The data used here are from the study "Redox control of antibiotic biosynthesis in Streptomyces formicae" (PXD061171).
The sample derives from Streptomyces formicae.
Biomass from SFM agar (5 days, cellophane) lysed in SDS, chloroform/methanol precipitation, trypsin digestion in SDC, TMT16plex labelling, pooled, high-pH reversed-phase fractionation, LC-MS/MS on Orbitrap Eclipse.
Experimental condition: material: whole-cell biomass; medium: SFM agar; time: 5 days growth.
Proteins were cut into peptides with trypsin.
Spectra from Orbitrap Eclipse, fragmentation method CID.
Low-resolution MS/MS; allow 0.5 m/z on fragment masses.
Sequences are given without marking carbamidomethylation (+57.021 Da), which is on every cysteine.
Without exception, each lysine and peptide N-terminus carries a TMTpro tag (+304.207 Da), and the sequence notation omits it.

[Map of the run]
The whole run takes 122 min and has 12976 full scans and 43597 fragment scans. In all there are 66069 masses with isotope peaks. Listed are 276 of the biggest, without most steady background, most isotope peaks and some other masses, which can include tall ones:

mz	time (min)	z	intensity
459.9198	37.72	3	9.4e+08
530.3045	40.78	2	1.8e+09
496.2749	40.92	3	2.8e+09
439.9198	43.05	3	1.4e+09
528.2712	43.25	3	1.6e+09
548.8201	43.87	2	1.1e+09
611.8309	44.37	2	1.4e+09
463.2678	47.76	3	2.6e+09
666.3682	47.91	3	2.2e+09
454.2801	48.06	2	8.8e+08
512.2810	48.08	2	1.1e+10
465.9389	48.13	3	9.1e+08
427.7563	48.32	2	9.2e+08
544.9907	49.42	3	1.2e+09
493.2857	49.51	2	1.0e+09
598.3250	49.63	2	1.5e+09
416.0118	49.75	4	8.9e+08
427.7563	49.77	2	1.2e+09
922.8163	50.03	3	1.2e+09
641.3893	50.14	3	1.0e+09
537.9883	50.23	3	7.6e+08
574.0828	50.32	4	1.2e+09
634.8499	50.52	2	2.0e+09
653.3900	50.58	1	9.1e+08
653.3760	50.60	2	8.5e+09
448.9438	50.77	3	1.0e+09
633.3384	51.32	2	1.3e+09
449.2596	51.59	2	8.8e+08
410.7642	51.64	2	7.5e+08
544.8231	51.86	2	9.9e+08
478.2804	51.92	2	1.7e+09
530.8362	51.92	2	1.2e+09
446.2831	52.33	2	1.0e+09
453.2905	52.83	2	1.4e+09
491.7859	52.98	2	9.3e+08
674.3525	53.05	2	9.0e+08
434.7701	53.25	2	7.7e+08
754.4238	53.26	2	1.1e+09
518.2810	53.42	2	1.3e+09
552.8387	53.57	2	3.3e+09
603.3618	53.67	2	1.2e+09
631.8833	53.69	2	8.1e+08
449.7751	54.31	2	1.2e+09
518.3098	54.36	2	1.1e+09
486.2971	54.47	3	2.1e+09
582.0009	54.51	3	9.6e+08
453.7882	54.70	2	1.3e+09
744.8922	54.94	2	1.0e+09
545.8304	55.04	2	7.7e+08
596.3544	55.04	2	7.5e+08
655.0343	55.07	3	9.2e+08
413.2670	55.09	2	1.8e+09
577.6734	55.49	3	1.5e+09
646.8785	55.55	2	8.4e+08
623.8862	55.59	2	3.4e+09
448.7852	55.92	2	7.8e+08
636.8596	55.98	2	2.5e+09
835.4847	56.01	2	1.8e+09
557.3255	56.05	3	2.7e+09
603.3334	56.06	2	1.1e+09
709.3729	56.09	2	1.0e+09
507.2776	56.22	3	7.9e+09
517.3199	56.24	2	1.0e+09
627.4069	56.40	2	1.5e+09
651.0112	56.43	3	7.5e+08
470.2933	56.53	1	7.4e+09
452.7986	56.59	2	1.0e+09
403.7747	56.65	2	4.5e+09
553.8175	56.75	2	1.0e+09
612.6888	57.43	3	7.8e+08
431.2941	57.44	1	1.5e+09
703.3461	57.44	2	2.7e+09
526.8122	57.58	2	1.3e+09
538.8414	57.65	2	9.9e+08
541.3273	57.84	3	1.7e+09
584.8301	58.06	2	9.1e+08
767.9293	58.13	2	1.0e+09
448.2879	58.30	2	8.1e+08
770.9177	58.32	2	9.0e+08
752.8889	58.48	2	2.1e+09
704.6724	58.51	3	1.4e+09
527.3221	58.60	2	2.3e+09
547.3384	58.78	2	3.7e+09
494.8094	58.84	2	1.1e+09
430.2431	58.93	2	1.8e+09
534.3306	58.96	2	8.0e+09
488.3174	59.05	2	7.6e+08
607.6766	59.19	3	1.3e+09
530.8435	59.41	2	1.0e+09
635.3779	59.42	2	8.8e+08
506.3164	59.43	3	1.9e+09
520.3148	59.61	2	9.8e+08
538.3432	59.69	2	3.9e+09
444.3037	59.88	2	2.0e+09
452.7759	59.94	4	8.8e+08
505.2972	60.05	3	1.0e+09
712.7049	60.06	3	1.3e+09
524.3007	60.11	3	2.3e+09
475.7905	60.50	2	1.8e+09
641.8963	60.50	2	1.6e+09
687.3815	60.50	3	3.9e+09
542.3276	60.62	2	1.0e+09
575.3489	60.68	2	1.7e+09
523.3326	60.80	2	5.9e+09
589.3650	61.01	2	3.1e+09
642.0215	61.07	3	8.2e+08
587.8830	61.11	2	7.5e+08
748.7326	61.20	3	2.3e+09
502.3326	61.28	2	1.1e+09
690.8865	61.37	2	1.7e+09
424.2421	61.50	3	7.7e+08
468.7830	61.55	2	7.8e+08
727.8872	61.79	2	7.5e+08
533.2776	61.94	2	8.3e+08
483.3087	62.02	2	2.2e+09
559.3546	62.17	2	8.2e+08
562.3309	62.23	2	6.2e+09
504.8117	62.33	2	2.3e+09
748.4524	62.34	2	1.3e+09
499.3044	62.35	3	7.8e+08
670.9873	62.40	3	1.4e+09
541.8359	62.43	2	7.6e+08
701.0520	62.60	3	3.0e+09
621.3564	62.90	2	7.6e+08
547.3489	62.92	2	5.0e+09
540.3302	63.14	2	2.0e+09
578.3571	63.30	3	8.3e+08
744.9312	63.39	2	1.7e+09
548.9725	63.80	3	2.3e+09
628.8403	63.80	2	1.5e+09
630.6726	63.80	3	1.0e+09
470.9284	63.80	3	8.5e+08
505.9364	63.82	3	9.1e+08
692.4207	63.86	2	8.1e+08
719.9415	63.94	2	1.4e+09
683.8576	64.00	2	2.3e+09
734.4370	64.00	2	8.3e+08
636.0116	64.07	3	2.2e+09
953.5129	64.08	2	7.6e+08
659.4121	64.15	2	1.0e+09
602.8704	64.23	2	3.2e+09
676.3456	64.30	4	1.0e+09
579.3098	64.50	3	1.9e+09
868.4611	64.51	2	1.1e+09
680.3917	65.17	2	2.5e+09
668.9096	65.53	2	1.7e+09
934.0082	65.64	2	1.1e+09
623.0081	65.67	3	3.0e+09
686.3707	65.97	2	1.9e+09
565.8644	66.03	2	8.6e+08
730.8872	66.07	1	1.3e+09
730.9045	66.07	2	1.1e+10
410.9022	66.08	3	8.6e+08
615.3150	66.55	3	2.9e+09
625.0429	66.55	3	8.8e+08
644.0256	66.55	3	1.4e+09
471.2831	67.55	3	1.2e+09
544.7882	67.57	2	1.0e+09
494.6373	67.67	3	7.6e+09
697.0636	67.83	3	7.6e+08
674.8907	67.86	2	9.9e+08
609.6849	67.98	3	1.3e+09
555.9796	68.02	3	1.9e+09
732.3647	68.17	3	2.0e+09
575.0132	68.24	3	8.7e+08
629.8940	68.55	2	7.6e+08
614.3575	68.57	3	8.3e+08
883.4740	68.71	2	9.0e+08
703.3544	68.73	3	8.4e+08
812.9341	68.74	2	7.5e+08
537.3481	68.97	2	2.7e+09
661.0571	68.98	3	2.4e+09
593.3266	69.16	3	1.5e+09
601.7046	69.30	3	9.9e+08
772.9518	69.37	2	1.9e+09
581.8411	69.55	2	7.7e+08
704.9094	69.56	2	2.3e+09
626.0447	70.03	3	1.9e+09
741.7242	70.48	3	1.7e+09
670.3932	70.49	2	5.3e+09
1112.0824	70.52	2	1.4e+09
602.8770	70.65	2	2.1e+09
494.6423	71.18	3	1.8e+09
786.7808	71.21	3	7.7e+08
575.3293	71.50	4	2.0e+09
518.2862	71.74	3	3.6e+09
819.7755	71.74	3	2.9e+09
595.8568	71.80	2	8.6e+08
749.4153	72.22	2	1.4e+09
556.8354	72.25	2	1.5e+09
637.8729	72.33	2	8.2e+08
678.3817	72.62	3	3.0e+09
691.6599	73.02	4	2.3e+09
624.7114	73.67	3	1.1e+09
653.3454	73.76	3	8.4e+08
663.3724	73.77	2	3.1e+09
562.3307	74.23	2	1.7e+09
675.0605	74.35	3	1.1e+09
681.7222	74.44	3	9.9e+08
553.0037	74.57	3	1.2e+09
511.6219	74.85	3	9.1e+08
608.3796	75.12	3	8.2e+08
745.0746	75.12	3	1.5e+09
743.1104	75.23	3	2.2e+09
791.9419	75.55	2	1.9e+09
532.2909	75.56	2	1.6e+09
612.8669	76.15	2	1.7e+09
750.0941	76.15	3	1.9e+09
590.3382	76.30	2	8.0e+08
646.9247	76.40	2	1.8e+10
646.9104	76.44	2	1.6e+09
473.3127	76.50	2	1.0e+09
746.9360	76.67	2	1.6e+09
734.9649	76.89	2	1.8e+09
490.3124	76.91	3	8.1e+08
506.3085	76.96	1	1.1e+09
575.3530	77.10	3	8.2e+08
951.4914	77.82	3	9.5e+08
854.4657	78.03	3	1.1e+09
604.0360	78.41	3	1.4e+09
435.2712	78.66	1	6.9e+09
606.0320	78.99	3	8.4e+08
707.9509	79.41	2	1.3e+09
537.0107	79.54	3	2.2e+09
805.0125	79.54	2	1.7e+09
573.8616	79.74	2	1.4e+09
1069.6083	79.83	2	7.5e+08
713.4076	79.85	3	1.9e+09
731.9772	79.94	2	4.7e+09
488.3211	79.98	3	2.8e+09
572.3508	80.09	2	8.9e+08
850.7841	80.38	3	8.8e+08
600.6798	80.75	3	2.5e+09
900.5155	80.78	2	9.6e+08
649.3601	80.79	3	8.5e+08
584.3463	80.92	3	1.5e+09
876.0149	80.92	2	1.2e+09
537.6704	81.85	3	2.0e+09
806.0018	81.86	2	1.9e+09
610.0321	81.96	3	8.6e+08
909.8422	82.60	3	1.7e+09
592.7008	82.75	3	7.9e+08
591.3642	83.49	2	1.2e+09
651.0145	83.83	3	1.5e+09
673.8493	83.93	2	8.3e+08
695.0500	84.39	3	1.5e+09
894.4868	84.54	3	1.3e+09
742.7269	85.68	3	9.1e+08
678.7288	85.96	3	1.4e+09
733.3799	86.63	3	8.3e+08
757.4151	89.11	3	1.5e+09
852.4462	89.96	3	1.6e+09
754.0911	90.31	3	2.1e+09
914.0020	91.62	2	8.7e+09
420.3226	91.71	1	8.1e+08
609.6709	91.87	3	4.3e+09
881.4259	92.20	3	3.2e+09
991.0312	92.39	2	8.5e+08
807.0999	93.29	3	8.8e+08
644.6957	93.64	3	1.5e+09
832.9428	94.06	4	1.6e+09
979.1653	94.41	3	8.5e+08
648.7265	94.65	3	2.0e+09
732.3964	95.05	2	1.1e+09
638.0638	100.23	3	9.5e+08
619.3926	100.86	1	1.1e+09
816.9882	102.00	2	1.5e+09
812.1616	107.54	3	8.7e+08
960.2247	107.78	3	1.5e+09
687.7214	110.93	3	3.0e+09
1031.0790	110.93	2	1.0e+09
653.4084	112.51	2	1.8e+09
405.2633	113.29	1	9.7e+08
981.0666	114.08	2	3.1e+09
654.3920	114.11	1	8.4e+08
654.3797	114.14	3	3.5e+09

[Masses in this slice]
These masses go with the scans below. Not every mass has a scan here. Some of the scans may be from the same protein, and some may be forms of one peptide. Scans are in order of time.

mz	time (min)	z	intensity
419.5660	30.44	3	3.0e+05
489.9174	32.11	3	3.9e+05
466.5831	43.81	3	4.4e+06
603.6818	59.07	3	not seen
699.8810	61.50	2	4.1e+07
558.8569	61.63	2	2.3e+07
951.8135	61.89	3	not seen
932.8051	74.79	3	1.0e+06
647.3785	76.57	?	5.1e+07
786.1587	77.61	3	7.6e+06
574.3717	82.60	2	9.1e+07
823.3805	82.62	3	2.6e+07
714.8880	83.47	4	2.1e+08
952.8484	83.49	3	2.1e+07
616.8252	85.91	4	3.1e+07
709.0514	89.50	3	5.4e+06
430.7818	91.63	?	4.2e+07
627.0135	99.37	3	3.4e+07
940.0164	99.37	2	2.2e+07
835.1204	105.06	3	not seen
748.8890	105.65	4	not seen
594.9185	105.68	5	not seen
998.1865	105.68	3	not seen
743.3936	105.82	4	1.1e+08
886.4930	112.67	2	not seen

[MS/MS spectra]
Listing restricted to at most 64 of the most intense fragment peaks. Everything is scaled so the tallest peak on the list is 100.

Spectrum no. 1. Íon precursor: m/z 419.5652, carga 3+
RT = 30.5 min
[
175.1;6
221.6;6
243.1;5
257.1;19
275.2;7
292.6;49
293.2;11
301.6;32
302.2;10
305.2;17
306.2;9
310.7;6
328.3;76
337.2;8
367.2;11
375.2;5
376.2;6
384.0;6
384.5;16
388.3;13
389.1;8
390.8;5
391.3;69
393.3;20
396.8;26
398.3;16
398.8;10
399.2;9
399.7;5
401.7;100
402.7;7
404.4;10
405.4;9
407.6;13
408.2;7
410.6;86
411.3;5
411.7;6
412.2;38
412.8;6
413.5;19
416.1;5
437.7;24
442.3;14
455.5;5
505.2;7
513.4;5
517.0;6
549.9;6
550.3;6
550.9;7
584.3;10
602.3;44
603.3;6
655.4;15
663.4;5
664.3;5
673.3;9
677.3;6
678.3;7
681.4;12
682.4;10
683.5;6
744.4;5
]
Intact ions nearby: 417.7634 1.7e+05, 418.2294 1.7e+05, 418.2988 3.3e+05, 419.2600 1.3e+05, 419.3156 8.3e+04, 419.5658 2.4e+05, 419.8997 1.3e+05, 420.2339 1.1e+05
Proposed peptide: EPAAATGPAPA
Confidence in the match: tentative, 40%
Could also be: none found
Protein: Uncharacterized protein (KY5_0715, A0A291Q2H9), if the peptide is right
Peak identities:
* 337.2 = y4-H2O or b4++
* 412.2 = y5
* 602.3 = b3
* 603.3 = b3 13C
* 655.4 = y8 or b4-H2O
* 673.3 = b4
* 744.4 = b5

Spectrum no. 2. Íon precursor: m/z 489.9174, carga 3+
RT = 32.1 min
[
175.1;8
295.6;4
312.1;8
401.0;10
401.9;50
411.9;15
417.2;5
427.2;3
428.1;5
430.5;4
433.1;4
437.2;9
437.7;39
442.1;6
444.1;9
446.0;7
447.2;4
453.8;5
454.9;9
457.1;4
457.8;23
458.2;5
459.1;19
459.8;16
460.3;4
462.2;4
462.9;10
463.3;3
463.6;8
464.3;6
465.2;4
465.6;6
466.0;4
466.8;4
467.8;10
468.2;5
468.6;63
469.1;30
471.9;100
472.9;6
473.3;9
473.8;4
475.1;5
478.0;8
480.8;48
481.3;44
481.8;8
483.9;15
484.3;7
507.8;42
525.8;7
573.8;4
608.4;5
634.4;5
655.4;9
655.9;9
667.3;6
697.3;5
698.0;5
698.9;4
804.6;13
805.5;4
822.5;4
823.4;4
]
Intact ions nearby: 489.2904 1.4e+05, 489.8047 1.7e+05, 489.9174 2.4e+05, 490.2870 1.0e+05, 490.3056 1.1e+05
Proposed peptide: TTTCQLHM(ox)R
Confidence in the match: good, 85%
Could also be: none found
Protein: Succinate dehydrogenase/fumarate reductase iron-sulfur subunit (J4032_15345, A0ABY3WSE4)
Peak identities:
* 175.1 = y1
* 459.1 = y3
* 481.3 = y7++
* 483.9 = prec-H2O+++
* 573.8 = b7++
* 608.4 = b3

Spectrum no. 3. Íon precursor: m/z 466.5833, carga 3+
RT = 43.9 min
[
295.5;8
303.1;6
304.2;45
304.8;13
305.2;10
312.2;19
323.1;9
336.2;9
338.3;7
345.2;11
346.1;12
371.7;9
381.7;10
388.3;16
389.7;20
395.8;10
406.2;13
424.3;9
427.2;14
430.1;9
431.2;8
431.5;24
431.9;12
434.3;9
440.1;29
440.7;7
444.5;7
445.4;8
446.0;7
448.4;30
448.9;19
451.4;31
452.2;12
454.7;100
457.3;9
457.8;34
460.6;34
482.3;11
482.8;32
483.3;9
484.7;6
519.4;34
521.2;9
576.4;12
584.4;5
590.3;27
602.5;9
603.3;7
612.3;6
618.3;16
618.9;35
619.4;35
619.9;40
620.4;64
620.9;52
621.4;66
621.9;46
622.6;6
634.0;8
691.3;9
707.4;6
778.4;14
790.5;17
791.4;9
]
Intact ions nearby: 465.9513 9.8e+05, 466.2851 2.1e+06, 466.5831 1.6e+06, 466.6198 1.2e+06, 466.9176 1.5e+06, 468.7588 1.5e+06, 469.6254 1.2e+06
Proposed peptide: TLTSTYDHR
Confidence in the match: firm, 99%
Could also be: none found
Protein: Multifunctional 2-oxoglutarate metabolism enzyme (KY5_5413c, A0A291QFE9)
Peak identities:
* 312.2 = y2
* 346.1 = y5++
* 389.7 = y6++
* 427.2 = y3
* 460.6 = prec-H2O+++
* 519.4 = b2
* 590.3 = y4
* 612.3 = b8++
* 620.4 = b3
* 691.3 = y5
* 707.4 = b4
* 778.4 = y6
* 790.5 = b5-H2O
* 791.4 = b5-H2O 13C

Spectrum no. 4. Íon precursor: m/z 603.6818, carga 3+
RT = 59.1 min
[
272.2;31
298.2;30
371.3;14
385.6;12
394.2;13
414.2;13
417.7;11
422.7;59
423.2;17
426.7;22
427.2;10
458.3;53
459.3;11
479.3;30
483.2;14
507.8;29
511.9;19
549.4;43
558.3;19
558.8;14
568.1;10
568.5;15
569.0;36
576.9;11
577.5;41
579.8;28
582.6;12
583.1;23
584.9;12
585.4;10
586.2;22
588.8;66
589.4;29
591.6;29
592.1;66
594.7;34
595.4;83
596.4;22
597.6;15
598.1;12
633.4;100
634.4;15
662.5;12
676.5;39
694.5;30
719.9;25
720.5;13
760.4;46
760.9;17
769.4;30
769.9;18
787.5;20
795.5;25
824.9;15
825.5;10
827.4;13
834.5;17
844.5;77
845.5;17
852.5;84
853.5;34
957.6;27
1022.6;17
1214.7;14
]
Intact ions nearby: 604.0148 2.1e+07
Proposed peptide: LTNPGGLGTVHSVPR
Confidence in the match: firm, 99%
Could also be: none found
Protein: Multifunctional 2-oxoglutarate metabolism enzyme (KY5_5413c, A0A291QFE9)
Peak identities:
* 272.2 = y2
* 298.2 = y5++
* 371.3 = y3
* 426.7 = y8++
* 458.3 = y4
* 459.3 = y4 13C
* 479.3 = b7++
* 483.2 = y9++
* 507.8 = b8++
* 511.9 = y10++
* 549.4 = b9-H2O++
* 558.3 = b9++
* 588.8 = y12++
* 595.4 = y5
* 596.4 = y5 13C
* 633.4 = b3
* 634.4 = b3 13C
* 676.5 = b11++
* 694.5 = y6
* 719.9 = b12++
* 760.4 = b13-H2O++
* 769.4 = b13++ or b5-H2O
* 787.5 = b5
* 795.5 = y7
* 834.5 = y8-H2O
* 844.5 = b6
* 845.5 = b6 13C
* 852.5 = y8
* 853.5 = y8 13C
* 957.6 = b7
* 1022.6 = y10
* 1214.7 = b10

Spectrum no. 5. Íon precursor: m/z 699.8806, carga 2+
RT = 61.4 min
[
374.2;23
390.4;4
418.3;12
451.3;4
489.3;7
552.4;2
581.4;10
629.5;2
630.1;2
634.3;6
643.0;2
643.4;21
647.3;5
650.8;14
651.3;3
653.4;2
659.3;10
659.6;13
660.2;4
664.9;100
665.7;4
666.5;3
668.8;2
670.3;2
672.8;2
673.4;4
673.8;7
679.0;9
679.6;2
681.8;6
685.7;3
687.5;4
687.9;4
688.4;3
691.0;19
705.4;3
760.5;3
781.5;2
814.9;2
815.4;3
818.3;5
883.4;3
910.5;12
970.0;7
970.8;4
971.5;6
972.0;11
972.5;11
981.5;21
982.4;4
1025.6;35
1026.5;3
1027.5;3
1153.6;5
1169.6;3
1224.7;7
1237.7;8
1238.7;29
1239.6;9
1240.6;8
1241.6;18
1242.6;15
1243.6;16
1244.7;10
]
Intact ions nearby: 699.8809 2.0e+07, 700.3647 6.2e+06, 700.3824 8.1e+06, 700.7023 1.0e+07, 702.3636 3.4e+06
Proposed peptide: LYLSEDQAR
Confidence in the match: firm, 99%
Could also be: none found
Protein: Multifunctional 2-oxoglutarate metabolism enzyme (KY5_5413c, A0A291QFE9)
Peak identities:
* 374.2 = y3
* 390.4 = a1
* 418.3 = b1
* 489.3 = y4
* 581.4 = b2
* 691.0 = prec-H2O++
* 705.4 = y6
* 781.5 = b4
* 818.3 = y7
* 910.5 = b5
* 981.5 = y8
* 982.4 = y8 13C
* 1025.6 = b6
* 1026.5 = b6 13C
* 1153.6 = b7
* 1224.7 = b8

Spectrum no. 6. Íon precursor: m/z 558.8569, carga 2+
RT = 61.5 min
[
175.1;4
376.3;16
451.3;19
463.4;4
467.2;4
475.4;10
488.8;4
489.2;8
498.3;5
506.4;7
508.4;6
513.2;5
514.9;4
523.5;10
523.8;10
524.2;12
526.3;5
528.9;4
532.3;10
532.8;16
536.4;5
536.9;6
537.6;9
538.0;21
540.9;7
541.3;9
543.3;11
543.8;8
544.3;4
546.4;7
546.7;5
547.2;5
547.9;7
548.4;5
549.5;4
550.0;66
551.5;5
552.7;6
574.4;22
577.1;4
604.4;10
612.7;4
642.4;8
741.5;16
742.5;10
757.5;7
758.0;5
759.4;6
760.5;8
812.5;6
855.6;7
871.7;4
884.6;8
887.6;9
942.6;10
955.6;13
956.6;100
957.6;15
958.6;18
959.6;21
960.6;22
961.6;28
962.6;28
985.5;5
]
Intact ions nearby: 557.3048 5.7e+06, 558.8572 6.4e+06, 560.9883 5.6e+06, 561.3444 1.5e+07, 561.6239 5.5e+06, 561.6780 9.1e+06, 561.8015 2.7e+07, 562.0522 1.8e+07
Proposed peptide: AVVPALSR
Confidence in the match: firm, 98%
Could also be: none found
Protein: Uncharacterized protein (KY5_0715, A0A291Q2H9)
Peak identities:
* 175.1 = y1
* 376.3 = b1
* 475.4 = b2
* 526.3 = y5-NH3
* 543.3 = y5
* 546.4 = a3
* 550.0 = prec-H2O++
* 574.4 = b3
* 642.4 = y6
* 741.5 = y7
* 742.5 = b5
* 855.6 = b6
* 942.6 = b7

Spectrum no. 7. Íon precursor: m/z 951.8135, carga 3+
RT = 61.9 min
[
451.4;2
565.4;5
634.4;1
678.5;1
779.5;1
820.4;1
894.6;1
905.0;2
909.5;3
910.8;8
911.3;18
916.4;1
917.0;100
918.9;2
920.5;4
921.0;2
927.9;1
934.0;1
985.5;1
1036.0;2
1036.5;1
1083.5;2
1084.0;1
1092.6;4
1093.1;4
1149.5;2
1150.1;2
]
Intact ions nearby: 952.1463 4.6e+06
Proposed peptide: GVGSMDYPAEFQGTSQDTLNK
Confidence in the match: good, 90%
Could also be: none found
Protein: Multifunctional 2-oxoglutarate metabolism enzyme (KY5_5413c, A0A291QFE9)
Peak identities:
* 565.4 = y2
* 911.3 = y14-H2O++
* 920.5 = y14++
* 1092.6 = y7-NH3

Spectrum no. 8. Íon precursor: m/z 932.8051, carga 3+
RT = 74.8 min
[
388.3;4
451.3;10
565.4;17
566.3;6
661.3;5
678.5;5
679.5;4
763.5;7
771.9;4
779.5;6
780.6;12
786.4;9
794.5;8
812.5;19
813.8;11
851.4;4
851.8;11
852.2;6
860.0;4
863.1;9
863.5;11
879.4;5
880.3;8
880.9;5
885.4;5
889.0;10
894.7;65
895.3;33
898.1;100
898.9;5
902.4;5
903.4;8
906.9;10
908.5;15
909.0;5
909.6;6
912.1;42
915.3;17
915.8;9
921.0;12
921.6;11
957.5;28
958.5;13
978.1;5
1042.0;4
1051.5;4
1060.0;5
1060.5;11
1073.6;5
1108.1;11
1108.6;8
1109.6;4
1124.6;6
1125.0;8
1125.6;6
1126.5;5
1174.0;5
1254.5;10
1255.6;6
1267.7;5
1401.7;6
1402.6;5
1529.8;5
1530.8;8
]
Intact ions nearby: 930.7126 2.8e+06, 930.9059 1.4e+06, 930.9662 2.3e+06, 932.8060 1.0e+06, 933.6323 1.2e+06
Proposed peptide: VGSMDYPAEFQGTSQDTLNK
Confidence in the match: firm, 99%
Could also be: none found
Protein: Multifunctional 2-oxoglutarate metabolism enzyme (KY5_5413c, A0A291QFE9)
Peak identities:
* 451.3 = y1
* 565.4 = y2
* 566.3 = y2 13C
* 678.5 = y3
* 679.5 = b4
* 771.9 = y11++
* 779.5 = y4
* 794.5 = b5
* 863.1 = y13-H2O++
* 894.7 = y5
* 957.5 = b6
* 958.5 = b6 13C
* 1125.0 = y17++
* 1125.6 = b8
* 1126.5 = b8 13C
* 1254.5 = b9
* 1255.6 = b9 13C
* 1267.7 = y9
* 1401.7 = b10
* 1402.6 = b10 13C
* 1529.8 = b11

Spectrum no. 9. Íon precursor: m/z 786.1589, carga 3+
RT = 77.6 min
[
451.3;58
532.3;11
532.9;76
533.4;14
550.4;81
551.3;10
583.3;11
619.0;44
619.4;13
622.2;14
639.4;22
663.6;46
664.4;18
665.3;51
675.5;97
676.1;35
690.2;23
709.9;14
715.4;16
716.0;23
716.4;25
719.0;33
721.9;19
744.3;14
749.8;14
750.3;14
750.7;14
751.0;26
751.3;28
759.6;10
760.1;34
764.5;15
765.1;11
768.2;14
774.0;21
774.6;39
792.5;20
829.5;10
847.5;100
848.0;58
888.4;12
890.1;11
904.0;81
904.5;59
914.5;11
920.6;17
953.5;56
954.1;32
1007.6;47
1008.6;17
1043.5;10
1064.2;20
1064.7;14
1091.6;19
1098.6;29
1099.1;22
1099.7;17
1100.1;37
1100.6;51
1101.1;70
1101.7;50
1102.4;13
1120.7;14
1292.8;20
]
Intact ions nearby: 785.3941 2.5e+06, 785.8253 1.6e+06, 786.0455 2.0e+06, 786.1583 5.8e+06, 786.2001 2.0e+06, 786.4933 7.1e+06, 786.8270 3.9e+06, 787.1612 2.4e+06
Proposed peptide: VKIDTAISQEIVK
Confidence in the match: firm, 99%
Could also be: none found
Protein: Multifunctional 2-oxoglutarate metabolism enzyme (KY5_5413c, A0A291QFE9)
Peak identities:
* 451.3 = y1
* 532.9 = b4++
* 550.4 = y2
* 551.3 = y2 13C
* 619.0 = b6++
* 663.6 = y3
* 664.4 = y3 13C
* 675.5 = b7++
* 719.0 = b8++
* 774.0 = b9-H2O++
* 792.5 = y4
* 847.5 = b10++
* 904.0 = b11++
* 920.6 = y5
* 953.5 = b12++
* 1007.6 = y6
* 1008.6 = y6 13C
* 1064.7 = b4
* 1120.7 = y7
* 1292.8 = y9

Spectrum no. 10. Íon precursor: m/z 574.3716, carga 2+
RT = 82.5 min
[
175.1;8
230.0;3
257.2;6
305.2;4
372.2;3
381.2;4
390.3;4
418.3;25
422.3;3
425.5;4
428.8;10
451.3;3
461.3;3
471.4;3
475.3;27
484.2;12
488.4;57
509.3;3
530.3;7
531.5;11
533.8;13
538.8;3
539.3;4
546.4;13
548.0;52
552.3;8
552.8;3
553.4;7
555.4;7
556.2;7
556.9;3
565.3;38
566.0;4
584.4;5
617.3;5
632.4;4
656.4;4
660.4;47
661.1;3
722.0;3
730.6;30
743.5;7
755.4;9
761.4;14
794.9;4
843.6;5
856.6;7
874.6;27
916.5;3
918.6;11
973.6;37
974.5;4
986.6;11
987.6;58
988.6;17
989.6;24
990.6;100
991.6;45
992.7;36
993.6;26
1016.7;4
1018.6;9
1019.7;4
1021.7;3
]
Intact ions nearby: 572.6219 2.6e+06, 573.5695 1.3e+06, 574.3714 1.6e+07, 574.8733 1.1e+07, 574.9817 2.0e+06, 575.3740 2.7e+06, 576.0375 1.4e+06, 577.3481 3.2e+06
Proposed peptide: LIETLVR
Confidence in the match: firm, 99%
Could also be: none found
Protein: UvrABC system protein A (uvrA, A0A291Q5X3)
Peak identities:
* 175.1 = y1
* 257.2 = y2-NH3
* 390.3 = a1
* 418.3 = b1
* 471.4 = y4-NH3
* 488.4 = y4
* 531.5 = b2
* 565.3 = prec-H2O++
* 617.3 = y5
* 632.4 = a3
* 660.4 = b3
* 730.6 = y6
* 743.5 = b4-H2O
* 761.4 = b4
* 856.6 = b5-H2O
* 874.6 = b5
* 973.6 = b6
* 974.5 = b6 13C

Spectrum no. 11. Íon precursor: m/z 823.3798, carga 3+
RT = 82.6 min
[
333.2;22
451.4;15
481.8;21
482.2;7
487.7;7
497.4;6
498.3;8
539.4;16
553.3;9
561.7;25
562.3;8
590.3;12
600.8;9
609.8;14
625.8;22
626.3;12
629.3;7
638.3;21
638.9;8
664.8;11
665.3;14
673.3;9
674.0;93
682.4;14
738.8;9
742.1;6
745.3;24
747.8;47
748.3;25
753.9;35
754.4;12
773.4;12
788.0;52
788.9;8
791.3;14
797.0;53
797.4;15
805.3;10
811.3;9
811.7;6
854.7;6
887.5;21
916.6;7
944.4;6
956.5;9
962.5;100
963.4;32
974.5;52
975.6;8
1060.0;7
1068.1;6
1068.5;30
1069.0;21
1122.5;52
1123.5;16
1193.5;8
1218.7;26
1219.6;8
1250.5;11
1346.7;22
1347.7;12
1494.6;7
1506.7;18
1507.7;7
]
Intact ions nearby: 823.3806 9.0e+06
Proposed peptide: SFSFNSPFGACPDCSGIGTR
Confidence in the match: firm, 99%
Could also be: none found
Protein: UvrABC system protein A (uvrA, A0A291Q5X3)
Peak identities:
* 333.2 = y3
* 481.8 = y9++
* 487.7 = b6++
* 539.4 = b2
* 561.7 = y10++
* 590.3 = y6
* 625.8 = y12++
* 626.3 = b3
* 664.8 = b10-H2O++
* 674.0 = b10++
* 747.8 = y14++
* 753.9 = b11++
* 773.4 = b4
* 791.3 = y15++
* 887.5 = b5
* 944.4 = y9-H2O
* 956.5 = b6-H2O or y18-H2O++
* 962.5 = y9
* 963.4 = y9 13C
* 974.5 = b6
* 975.6 = b6 13C
* 1068.5 = b17++
* 1122.5 = y10
* 1123.5 = y10 13C
* 1193.5 = y11
* 1218.7 = b8
* 1219.6 = b8 13C
* 1250.5 = y12
* 1346.7 = b10
* 1347.7 = b10 13C
* 1494.6 = y14
* 1506.7 = b11
* 1507.7 = b11 13C

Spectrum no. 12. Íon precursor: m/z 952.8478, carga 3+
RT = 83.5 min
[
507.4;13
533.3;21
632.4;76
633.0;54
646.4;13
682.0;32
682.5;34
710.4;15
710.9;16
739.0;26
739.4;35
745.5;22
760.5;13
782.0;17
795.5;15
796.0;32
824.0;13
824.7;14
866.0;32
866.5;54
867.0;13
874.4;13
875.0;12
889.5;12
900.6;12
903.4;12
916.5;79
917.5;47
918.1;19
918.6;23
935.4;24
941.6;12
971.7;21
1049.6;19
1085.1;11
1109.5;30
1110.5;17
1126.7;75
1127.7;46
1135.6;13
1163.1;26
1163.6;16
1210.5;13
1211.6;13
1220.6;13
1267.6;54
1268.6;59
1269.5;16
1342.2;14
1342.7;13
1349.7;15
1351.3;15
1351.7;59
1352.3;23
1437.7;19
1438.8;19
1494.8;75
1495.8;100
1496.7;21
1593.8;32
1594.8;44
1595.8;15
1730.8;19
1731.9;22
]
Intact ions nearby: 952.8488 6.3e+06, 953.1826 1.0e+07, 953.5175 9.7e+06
Proposed peptide: LDLVGNPIHVGGIGTGYEATLHYR
Confidence in the match: firm, 99%
Could also be: none found
Protein: LysM domain-containing protein (KY5_7199c, A0A291QL12)
Peak identities:
* 507.4 = b7++
* 533.3 = b2
* 632.4 = b9++
* 646.4 = b3
* 682.0 = b10++
* 710.4 = b11++ or y13-H2O++
* 739.0 = b12++ or y14-H2O++
* 745.5 = b4
* 760.5 = y6
* 795.5 = b13++
* 824.0 = b14++
* 866.0 = y16++
* 874.4 = b15++
* 889.5 = y7
* 903.4 = b16++
* 916.5 = b6
* 917.5 = b6 13C
* 1085.1 = b19++
* 1109.5 = y9
* 1110.5 = y9 13C
* 1126.7 = b8
* 1127.7 = b8 13C
* 1135.6 = b20++
* 1163.1 = y22++
* 1210.5 = y10
* 1220.6 = y23++
* 1267.6 = y11
* 1342.2 = b23++
* 1437.7 = y13
* 1438.8 = y13 13C
* 1494.8 = y14
* 1593.8 = y15
* 1730.8 = y16
* 1731.9 = y16 13C

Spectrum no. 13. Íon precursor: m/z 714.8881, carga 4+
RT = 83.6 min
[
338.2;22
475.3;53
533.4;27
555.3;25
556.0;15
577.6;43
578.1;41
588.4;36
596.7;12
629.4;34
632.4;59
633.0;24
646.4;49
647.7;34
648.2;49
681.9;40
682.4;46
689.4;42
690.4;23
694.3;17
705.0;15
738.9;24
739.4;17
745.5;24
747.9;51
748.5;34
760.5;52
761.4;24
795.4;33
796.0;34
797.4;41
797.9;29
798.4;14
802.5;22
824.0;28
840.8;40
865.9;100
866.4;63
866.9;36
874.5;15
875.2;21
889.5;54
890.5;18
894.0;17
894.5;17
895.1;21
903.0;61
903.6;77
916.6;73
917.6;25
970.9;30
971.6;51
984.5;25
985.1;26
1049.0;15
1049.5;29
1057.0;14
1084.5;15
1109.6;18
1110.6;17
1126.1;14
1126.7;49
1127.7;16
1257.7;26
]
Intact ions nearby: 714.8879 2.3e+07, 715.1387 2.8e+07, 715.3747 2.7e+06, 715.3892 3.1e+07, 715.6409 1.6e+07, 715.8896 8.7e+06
The same neutral mass as scan 12, at another charge and at about the same time. The peaks in common include scan 12's b9++, b13++, b14++, b15++, b16++, y6, y7 and y16++.
Proposed peptide: LDLVGNPIHVGGIGTGYEATLHYR
Confidence in the match: firm, 99%
Could also be: none found
Protein: LysM domain-containing protein (KY5_7199c, A0A291QL12)
Peak identities:
* 338.2 = y2
* 475.3 = y3
* 533.4 = b2
* 555.3 = y9++
* 588.4 = y4
* 632.4 = b9++
* 646.4 = b3
* 681.9 = b10++ or y12-H2O++
* 689.4 = y5
* 690.4 = y5 13C
* 705.0 = y20+++
* 738.9 = b12++ or y14-H2O++
* 745.5 = b4
* 747.9 = y14++
* 760.5 = y6
* 761.4 = y6 13C
* 795.4 = b13++
* 797.4 = y15++
* 802.5 = b5
* 824.0 = b14++
* 840.8 = b22+++
* 865.9 = y16++
* 874.5 = b15++
* 889.5 = y7
* 890.5 = y7 13C
* 903.0 = b16++
* 916.6 = b6
* 917.6 = b6 13C
* 970.9 = y18++
* 984.5 = b17++
* 1049.5 = b18++
* 1057.0 = y20++
* 1084.5 = b19++
* 1109.6 = y9 or b8-NH3
* 1126.7 = b8
* 1127.7 = b8 13C

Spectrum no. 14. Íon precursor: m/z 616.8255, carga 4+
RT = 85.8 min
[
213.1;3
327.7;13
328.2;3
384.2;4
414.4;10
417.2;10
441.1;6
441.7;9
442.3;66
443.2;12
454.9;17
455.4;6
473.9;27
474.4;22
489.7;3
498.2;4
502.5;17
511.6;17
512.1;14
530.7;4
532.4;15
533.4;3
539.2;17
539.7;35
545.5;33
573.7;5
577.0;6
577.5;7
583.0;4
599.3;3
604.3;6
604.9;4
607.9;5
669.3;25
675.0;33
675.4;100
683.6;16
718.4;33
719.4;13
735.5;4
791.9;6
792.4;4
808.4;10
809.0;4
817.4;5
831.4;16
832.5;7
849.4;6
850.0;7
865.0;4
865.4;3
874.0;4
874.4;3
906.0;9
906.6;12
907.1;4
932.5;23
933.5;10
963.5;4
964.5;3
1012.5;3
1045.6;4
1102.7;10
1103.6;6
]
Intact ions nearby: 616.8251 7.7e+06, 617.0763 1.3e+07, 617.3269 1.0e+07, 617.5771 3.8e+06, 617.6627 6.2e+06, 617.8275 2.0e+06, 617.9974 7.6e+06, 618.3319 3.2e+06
Proposed peptide: HPDLDITEHGLTLWDLER
Confidence in the match: firm, 99%
Could also be: none found
Protein: Multifunctional 2-oxoglutarate metabolism enzyme (KY5_5413c, A0A291QFE9)
Peak identities:
* 327.7 = b3++
* 384.2 = b4++
* 414.4 = a1 or y10+++
* 417.2 = y3
* 441.7 = b5++
* 442.3 = b1
* 443.2 = b1 13C
* 454.9 = b9+++
* 473.9 = b10+++
* 498.2 = b6++
* 511.6 = b11+++
* 532.4 = y4
* 533.4 = y4 13C
* 539.2 = b2
* 545.5 = b12+++
* 675.4 = y17+++
* 683.6 = b15+++
* 718.4 = y5
* 719.4 = y5 13C
* 735.5 = y12++
* 791.9 = y13++
* 808.4 = b12-H2O++
* 817.4 = b12++
* 831.4 = y6
* 832.5 = y6 13C
* 849.4 = y14++
* 865.0 = b13-H2O++
* 874.0 = b13++
* 906.0 = y15++
* 932.5 = y7
* 933.5 = y7 13C
* 963.5 = y16++
* 1045.6 = y8
* 1102.7 = y9
* 1103.6 = y9 13C

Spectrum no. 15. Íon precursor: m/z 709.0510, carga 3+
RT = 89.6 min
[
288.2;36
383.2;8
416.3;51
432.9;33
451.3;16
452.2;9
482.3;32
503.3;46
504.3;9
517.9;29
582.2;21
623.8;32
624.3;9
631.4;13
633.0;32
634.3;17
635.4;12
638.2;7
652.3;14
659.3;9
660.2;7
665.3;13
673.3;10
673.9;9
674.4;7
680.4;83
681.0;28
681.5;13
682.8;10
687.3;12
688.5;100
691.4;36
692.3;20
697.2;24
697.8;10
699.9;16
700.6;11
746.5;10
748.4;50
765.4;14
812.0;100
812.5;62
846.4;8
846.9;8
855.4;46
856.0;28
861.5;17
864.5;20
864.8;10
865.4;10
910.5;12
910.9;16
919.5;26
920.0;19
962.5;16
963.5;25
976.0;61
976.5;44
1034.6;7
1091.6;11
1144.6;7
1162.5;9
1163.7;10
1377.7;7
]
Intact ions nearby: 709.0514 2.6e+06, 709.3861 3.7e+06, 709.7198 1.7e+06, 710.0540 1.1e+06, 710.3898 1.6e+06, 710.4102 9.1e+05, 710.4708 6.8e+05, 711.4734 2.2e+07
Proposed peptide: FAGQGVVAETLNMSQLR
Confidence in the match: firm, 99%
Could also be: none found
Protein: Multifunctional 2-oxoglutarate metabolism enzyme (KY5_5413c, A0A291QFE9)
Peak identities:
* 288.2 = y2
* 416.3 = y3
* 432.9 = b6++
* 503.3 = y4
* 504.3 = y4 13C
* 517.9 = b8++
* 582.2 = b9++ or y10++
* 623.8 = b10-H2O++
* 631.4 = y11++
* 633.0 = b10++
* 634.3 = y5
* 681.0 = y12++
* 691.4 = b4-NH3
* 692.3 = b4-NH3 13C
* 746.5 = b12++
* 748.4 = y6
* 765.4 = b5
* 812.0 = b13++
* 855.4 = b14++
* 861.5 = y7
* 864.5 = b6
* 910.5 = b15-H2O++
* 919.5 = b15++
* 962.5 = y8
* 963.5 = b7
* 976.0 = b16++
* 1034.6 = b8
* 1091.6 = y9
* 1144.6 = y10-H2O
* 1162.5 = y10
* 1163.7 = b9
* 1377.7 = b11

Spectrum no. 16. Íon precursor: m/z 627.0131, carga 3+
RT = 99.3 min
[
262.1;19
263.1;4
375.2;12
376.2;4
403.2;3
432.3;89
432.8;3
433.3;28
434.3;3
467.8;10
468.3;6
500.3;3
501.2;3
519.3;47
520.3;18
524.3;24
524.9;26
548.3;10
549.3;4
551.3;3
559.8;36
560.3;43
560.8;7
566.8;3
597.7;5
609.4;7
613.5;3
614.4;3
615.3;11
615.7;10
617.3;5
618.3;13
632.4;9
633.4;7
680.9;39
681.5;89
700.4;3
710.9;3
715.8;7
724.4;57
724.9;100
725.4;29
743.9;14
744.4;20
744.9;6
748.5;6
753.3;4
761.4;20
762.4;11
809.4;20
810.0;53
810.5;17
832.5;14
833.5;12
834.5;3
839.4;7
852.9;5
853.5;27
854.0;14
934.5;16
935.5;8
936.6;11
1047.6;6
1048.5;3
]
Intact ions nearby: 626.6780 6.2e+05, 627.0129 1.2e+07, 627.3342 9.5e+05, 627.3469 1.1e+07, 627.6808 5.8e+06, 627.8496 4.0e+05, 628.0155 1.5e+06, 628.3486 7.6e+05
Proposed peptide: GWSLGELAELSGISR
Confidence in the match: firm, 99%
Could also be: none found
Protein: HigA protein (Antitoxin to HigB) (KY5_7177, A0A291QL73)
Peak identities:
* 262.1 = y2
* 375.2 = y3
* 376.2 = y3 13C
* 432.3 = y4
* 467.8 = b6++
* 519.3 = y5
* 524.3 = b7++
* 548.3 = b2
* 549.3 = b2 13C
* 560.3 = b8++
* 617.3 = b3-H2O
* 632.4 = y6
* 680.9 = b10++
* 724.4 = b11++
* 743.9 = b12-H2O++
* 748.5 = b4
* 761.4 = y7
* 762.4 = y7 13C
* 809.4 = b13++
* 832.5 = y8
* 852.9 = b14++
* 934.5 = b6
* 935.5 = b6 13C
* 1047.6 = b7
* 1048.5 = b7 13C

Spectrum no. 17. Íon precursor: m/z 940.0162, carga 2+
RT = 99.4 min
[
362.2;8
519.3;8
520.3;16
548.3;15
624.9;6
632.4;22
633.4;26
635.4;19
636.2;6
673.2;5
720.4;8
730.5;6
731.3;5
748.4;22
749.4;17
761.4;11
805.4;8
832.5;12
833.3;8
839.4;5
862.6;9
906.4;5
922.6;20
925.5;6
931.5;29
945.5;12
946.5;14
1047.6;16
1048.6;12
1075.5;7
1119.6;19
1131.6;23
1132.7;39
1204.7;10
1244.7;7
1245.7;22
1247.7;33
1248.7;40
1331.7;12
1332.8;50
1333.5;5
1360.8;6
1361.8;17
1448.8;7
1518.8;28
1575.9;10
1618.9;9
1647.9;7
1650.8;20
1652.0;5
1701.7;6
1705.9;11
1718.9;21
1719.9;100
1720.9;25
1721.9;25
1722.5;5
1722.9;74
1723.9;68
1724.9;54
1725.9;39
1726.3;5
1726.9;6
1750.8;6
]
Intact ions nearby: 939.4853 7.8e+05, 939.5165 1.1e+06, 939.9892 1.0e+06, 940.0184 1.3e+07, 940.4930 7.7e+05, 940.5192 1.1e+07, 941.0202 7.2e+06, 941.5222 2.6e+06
Same neutral mass as scan 16, in a different charge state and at about the same time. The peaks in common include scan 16's b2, b4, b7, y5, y6, y7 and y8.
Proposed peptide: GWSLGELAELSGISR
Confidence in the match: firm, 99%
Could also be: none found
Protein: HigA protein (Antitoxin to HigB) (KY5_7177, A0A291QL73)
Peak identities:
* 362.2 = b1
* 519.3 = y5
* 520.3 = a2
* 548.3 = b2
* 632.4 = y6
* 635.4 = b3
* 720.4 = a4
* 730.5 = b4-H2O
* 748.4 = b4
* 761.4 = y7
* 805.4 = b5
* 832.5 = y8
* 833.3 = y8 13C
* 945.5 = y9
* 1047.6 = b7
* 1048.6 = b7 13C
* 1131.6 = y11
* 1244.7 = y12
* 1247.7 = b9
* 1331.7 = y13
* 1332.8 = a10
* 1360.8 = b10

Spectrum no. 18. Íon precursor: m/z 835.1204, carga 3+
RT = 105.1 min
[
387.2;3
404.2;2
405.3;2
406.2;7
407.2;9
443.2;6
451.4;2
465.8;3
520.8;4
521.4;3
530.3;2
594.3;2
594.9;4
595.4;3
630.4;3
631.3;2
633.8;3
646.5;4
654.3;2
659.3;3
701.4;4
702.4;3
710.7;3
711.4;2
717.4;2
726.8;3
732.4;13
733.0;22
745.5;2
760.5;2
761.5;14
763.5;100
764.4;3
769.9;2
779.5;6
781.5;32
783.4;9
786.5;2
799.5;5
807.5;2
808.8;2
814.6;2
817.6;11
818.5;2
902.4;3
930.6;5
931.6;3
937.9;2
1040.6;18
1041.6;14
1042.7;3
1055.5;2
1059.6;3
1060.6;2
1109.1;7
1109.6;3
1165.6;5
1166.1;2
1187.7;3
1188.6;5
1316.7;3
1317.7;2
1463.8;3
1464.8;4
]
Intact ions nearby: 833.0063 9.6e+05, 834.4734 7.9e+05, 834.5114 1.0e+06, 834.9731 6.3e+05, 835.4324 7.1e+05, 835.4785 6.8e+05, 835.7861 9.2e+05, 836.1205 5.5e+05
Proposed peptide: DLLANVEEQFPEIADQVIR
Confidence in the match: good, 90%
Could also be: none found
Protein: Uncharacterized protein (KY5_0715, A0A291Q2H9)
Peak identities:
* 520.8 = y9++
* 630.4 = y5
* 646.5 = b3
* 701.4 = y6
* 717.4 = b4
* 732.4 = b10++
* 930.6 = b6
* 931.6 = b6 13C
* 1040.6 = y9
* 1059.6 = b7
* 1060.6 = b7 13C
* 1187.7 = y10
* 1188.6 = b8
* 1316.7 = b9
* 1317.7 = b9 13C
* 1463.8 = b10

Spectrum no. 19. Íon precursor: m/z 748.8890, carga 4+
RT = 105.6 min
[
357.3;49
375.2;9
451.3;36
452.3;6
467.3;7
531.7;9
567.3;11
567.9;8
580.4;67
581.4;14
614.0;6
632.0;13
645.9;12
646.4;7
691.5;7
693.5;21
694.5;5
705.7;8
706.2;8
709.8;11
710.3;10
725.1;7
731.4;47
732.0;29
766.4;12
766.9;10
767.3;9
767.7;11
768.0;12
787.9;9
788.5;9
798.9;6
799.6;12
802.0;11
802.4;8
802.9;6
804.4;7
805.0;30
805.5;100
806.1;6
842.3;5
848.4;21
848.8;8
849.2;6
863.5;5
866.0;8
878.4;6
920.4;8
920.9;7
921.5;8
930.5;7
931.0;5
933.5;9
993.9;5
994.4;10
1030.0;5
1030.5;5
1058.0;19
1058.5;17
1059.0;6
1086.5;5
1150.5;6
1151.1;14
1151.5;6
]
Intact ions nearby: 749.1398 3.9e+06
Proposed peptide: GDITLEEAEQALQDFQGQLEK plus a sodium ion in place of a proton (+21.982 Da), site not determined
Confidence in the match: good, 90%
Could also be: none found
Protein: Multifunctional 2-oxoglutarate metabolism enzyme (KY5_5413c, A0A291QFE9)
Peak identities:
* 451.3 = y1
* 452.3 = y1 13C
* 580.4 = y2
* 581.4 = y2 13C
* 632.0 = b9++
* 645.9 = y8++
* 691.5 = b4
* 693.5 = y3
* 694.5 = y3 13C
* 709.8 = y9++
* 731.4 = b11++
* 766.4 = y10++
* 787.9 = b12++
* 802.0 = y11++
* 866.0 = y12++
* 878.4 = y5
* 920.4 = b14++
* 930.5 = y13++
* 933.5 = b6
* 994.4 = b15++
* 1030.5 = y15++
* 1058.0 = b16++
* 1150.5 = b18++
* 1151.5 = y17++

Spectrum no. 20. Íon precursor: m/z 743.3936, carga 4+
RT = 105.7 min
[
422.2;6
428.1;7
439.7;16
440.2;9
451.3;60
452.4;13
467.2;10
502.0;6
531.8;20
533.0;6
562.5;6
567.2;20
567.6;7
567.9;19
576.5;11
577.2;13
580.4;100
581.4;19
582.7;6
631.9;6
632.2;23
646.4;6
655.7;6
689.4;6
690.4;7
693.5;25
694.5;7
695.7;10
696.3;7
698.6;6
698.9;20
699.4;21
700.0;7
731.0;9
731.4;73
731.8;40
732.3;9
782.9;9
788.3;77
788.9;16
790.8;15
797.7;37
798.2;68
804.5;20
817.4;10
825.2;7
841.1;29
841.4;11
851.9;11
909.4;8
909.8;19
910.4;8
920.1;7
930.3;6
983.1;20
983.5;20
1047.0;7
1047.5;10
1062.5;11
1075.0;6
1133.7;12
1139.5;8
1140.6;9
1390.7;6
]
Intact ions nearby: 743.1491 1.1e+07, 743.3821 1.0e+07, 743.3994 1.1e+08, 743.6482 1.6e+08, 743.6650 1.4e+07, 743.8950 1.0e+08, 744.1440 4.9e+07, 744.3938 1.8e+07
Relative to scan 19, the neutral mass is about 21.98 Da lighter. Recurring here: scan 19's b11++, b12++, y1, y2 and y3. Shifted by that mass, divided by the ion's charge: scan 19's b14++ to 909.8, b15++ to 983.5, b16++ to 1047.5, y9++ to 698.9, y11++ to 790.8.
Proposed peptide: GDITLEEAEQALQDFQGQLEK
Confidence in the match: firm, 99%
Could also be: none found
Protein: Multifunctional 2-oxoglutarate metabolism enzyme (KY5_5413c, A0A291QFE9)
Peak identities:
* 439.7 = y5++
* 451.3 = y1
* 452.4 = y1 13C
* 580.4 = y2
* 581.4 = y2 13C
* 693.5 = y3
* 694.5 = y3 13C
* 695.7 = b10++
* 698.9 = y9++
* 731.4 = b11++
* 788.3 = b12++
* 790.8 = y11++
* 804.5 = b5
* 851.9 = b13++
* 909.8 = b14++
* 983.5 = b15++
* 1047.5 = b16++
* 1062.5 = b7
* 1075.0 = y16-H2O++
* 1133.7 = b8
* 1140.6 = y17++
* 1390.7 = b10

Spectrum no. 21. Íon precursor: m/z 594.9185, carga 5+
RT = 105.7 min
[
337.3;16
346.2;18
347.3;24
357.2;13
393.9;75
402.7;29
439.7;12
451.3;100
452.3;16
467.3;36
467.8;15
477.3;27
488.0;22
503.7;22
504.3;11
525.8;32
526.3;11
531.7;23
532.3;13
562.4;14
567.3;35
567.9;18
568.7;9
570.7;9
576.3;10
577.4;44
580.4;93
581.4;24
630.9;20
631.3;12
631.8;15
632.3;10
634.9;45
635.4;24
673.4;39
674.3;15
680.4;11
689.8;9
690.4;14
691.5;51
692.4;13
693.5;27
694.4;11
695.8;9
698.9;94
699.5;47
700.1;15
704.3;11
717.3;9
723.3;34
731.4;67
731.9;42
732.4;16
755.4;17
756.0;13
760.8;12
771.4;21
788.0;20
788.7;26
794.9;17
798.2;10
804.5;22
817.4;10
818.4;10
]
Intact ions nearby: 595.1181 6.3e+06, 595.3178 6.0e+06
The same neutral mass as scan 20, at another charge and at about the same time. The peaks in common include that scan's b5, b11++, b12++, y1, y2, y3 and y9++.
Proposed peptide: GDITLEEAEQALQDFQGQLEK
Confidence in the match: firm, 99%
Could also be: none found
Protein: Multifunctional 2-oxoglutarate metabolism enzyme (KY5_5413c, A0A291QFE9)
Peak identities:
* 451.3 = y1
* 452.3 = y1 13C
* 477.3 = b2
* 562.4 = a3 or y2-H2O
* 577.4 = y7++
* 580.4 = y2
* 581.4 = y2 13C
* 634.9 = y8++
* 673.4 = b4-H2O
* 674.3 = b4-H2O 13C
* 691.5 = b4
* 692.4 = b4 13C
* 693.5 = y3
* 694.4 = y3 13C
* 698.9 = y9++
* 731.4 = b11++
* 788.0 = b12++
* 804.5 = b5

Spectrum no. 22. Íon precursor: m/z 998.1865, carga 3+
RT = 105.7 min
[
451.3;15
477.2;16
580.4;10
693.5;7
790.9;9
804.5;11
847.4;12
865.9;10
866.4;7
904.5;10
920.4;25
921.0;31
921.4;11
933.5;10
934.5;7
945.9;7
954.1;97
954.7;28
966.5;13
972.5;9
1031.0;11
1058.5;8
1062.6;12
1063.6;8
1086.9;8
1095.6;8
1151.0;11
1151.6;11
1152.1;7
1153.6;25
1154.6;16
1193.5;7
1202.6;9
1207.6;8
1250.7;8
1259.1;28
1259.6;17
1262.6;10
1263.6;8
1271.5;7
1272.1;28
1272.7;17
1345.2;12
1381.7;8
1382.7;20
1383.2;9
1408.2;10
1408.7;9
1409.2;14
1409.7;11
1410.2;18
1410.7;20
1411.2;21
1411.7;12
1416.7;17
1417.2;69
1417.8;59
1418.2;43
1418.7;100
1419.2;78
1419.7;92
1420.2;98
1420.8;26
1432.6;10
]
Same neutral mass as scan 19, at another charge and at about the same time. Recurring here: that scan's b6, b14++, y1, y2, y3, y12++ and y17++.
Proposed peptide: GDITLEEAEQALQDFQGQLEK with a sodium ion in place of a proton (+21.982 Da) (unlocalised)
Confidence in the match: good, 90%
Could also be: none found
Protein: Multifunctional 2-oxoglutarate metabolism enzyme (KY5_5413c, A0A291QFE9)
Peak identities:
* 451.3 = y1
* 477.2 = b2
* 580.4 = y2
* 693.5 = y3
* 804.5 = b5
* 865.9 = y12++
* 920.4 = b14++
* 933.5 = b6
* 934.5 = b6 13C
* 1062.6 = b7
* 1063.6 = b7 13C
* 1151.6 = y17++
* 1153.6 = y7
* 1154.6 = y7 13C
* 1207.6 = b19++
* 1259.1 = y19++
* 1262.6 = b9
* 1263.6 = b9 13C
* 1271.5 = b20++
* 1418.7 = y9

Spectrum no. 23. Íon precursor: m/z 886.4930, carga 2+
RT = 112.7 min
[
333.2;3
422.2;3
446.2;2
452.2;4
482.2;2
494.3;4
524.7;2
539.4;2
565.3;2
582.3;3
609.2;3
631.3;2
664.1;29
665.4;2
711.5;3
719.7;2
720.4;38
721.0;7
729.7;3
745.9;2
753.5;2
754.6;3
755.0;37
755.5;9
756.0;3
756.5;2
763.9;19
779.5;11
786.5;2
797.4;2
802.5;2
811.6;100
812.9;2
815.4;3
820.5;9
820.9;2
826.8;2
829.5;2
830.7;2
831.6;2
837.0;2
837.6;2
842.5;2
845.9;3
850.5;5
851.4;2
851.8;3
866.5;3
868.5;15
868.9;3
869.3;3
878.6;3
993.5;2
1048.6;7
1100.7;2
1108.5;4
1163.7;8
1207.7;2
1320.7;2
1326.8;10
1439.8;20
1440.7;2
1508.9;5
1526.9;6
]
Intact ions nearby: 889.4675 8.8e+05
Proposed peptide: FLVDVGLDYLSLN
Confidence in the match: firm, 99%
Could also be: none found
Protein: UvrABC system protein A (uvrA, A0A291Q5X3)
Peak identities:
* 333.2 = y3
* 446.2 = y4
* 452.2 = b1
* 779.5 = b4
* 820.5 = y7-NH3
* 837.6 = y7
* 850.5 = a5
* 878.6 = b5
* 993.5 = y9
* 1048.6 = b7
* 1108.5 = y10
* 1163.7 = b8
* 1326.8 = b9
* 1439.8 = b10
* 1440.7 = b10 13C
* 1508.9 = b11-H2O
* 1526.9 = b11

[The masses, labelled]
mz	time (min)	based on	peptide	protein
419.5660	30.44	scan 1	EPAAATGPAPA (only a guess)	Uncharacterized protein (A0A291Q2H9), if the peptide is right
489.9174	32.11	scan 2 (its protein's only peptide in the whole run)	TTTCQLHM(ox)R	Succinate dehydrogenase/fumarate reductase iron-sulfur subunit (A0ABY3WSE4) (rests on one peptide)
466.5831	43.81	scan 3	TLTSTYDHR	Multifunctional 2-oxoglutarate metabolism enzyme (A0A291QFE9)
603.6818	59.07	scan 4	LTNPGGLGTVHSVPR	Multifunctional 2-oxoglutarate metabolism enzyme (A0A291QFE9)
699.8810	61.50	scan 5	LYLSEDQAR	Multifunctional 2-oxoglutarate metabolism enzyme (A0A291QFE9)
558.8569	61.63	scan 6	AVVPALSR	Uncharacterized protein (A0A291Q2H9)
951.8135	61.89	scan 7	GVGSMDYPAEFQGTSQDTLNK	Multifunctional 2-oxoglutarate metabolism enzyme (A0A291QFE9)
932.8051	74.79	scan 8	VGSMDYPAEFQGTSQDTLNK	Multifunctional 2-oxoglutarate metabolism enzyme (A0A291QFE9)
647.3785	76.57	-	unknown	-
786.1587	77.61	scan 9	VKIDTAISQEIVK	Multifunctional 2-oxoglutarate metabolism enzyme (A0A291QFE9)
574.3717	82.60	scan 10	LIETLVR	uvrA
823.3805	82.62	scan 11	SFSFNSPFGACPDCSGIGTR	uvrA
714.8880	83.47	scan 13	LDLVGNPIHVGGIGTGYEATLHYR	LysM domain-containing protein (A0A291QL12)
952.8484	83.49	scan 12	LDLVGNPIHVGGIGTGYEATLHYR	LysM domain-containing protein (A0A291QL12)
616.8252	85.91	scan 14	HPDLDITEHGLTLWDLER	Multifunctional 2-oxoglutarate metabolism enzyme (A0A291QFE9)
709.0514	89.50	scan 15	FAGQGVVAETLNMSQLR	Multifunctional 2-oxoglutarate metabolism enzyme (A0A291QFE9)
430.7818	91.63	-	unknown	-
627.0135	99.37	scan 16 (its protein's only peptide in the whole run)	GWSLGELAELSGISR	HigA protein (Antitoxin to HigB) (A0A291QL73) (rests on one peptide)
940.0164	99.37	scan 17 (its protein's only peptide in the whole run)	GWSLGELAELSGISR	HigA protein (Antitoxin to HigB) (A0A291QL73) (rests on one peptide)
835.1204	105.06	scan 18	DLLANVEEQFPEIADQVIR	Uncharacterized protein (A0A291Q2H9)
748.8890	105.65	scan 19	GDITLEEAEQALQDFQGQLEK and a sodium ion in place of a proton (+21.982 Da), position not fixed by the fragments	Multifunctional 2-oxoglutarate metabolism enzyme (A0A291QFE9)
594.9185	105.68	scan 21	GDITLEEAEQALQDFQGQLEK	Multifunctional 2-oxoglutarate metabolism enzyme (A0A291QFE9)
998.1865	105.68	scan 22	GDITLEEAEQALQDFQGQLEK plus a sodium ion in place of a proton (+21.982 Da), site not determined	Multifunctional 2-oxoglutarate metabolism enzyme (A0A291QFE9)
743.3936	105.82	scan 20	GDITLEEAEQALQDFQGQLEK	Multifunctional 2-oxoglutarate metabolism enzyme (A0A291QFE9)
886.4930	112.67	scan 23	FLVDVGLDYLSLN	uvrA

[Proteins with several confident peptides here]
- Scans 3, 4, 5, 7, 8, 9, 14, 15, 19, 20, 21 and 22: 9 peptides of Multifunctional 2-oxoglutarate metabolism enzyme (KY5_5413c, A0A291QFE9). These scans cover residues 296-310, 320-340, 348-356, 442-459, 686-702, 820-840, 866-878 and 965-973 of its 1261 residues.
- Scans 6 and 18: 2 peptides of Uncharacterized protein (KY5_0715, A0A291Q2H9). These scans cover residues 593-600 and 755-773 of its 1232 residues. Scan 1 may belong here too.
- Scans 10, 11 and 23: 3 peptides of UvrABC system protein A (uvrA, A0A291Q5X3). These scans cover residues 271-290, 474-486 and 532-538 of its 1030 residues.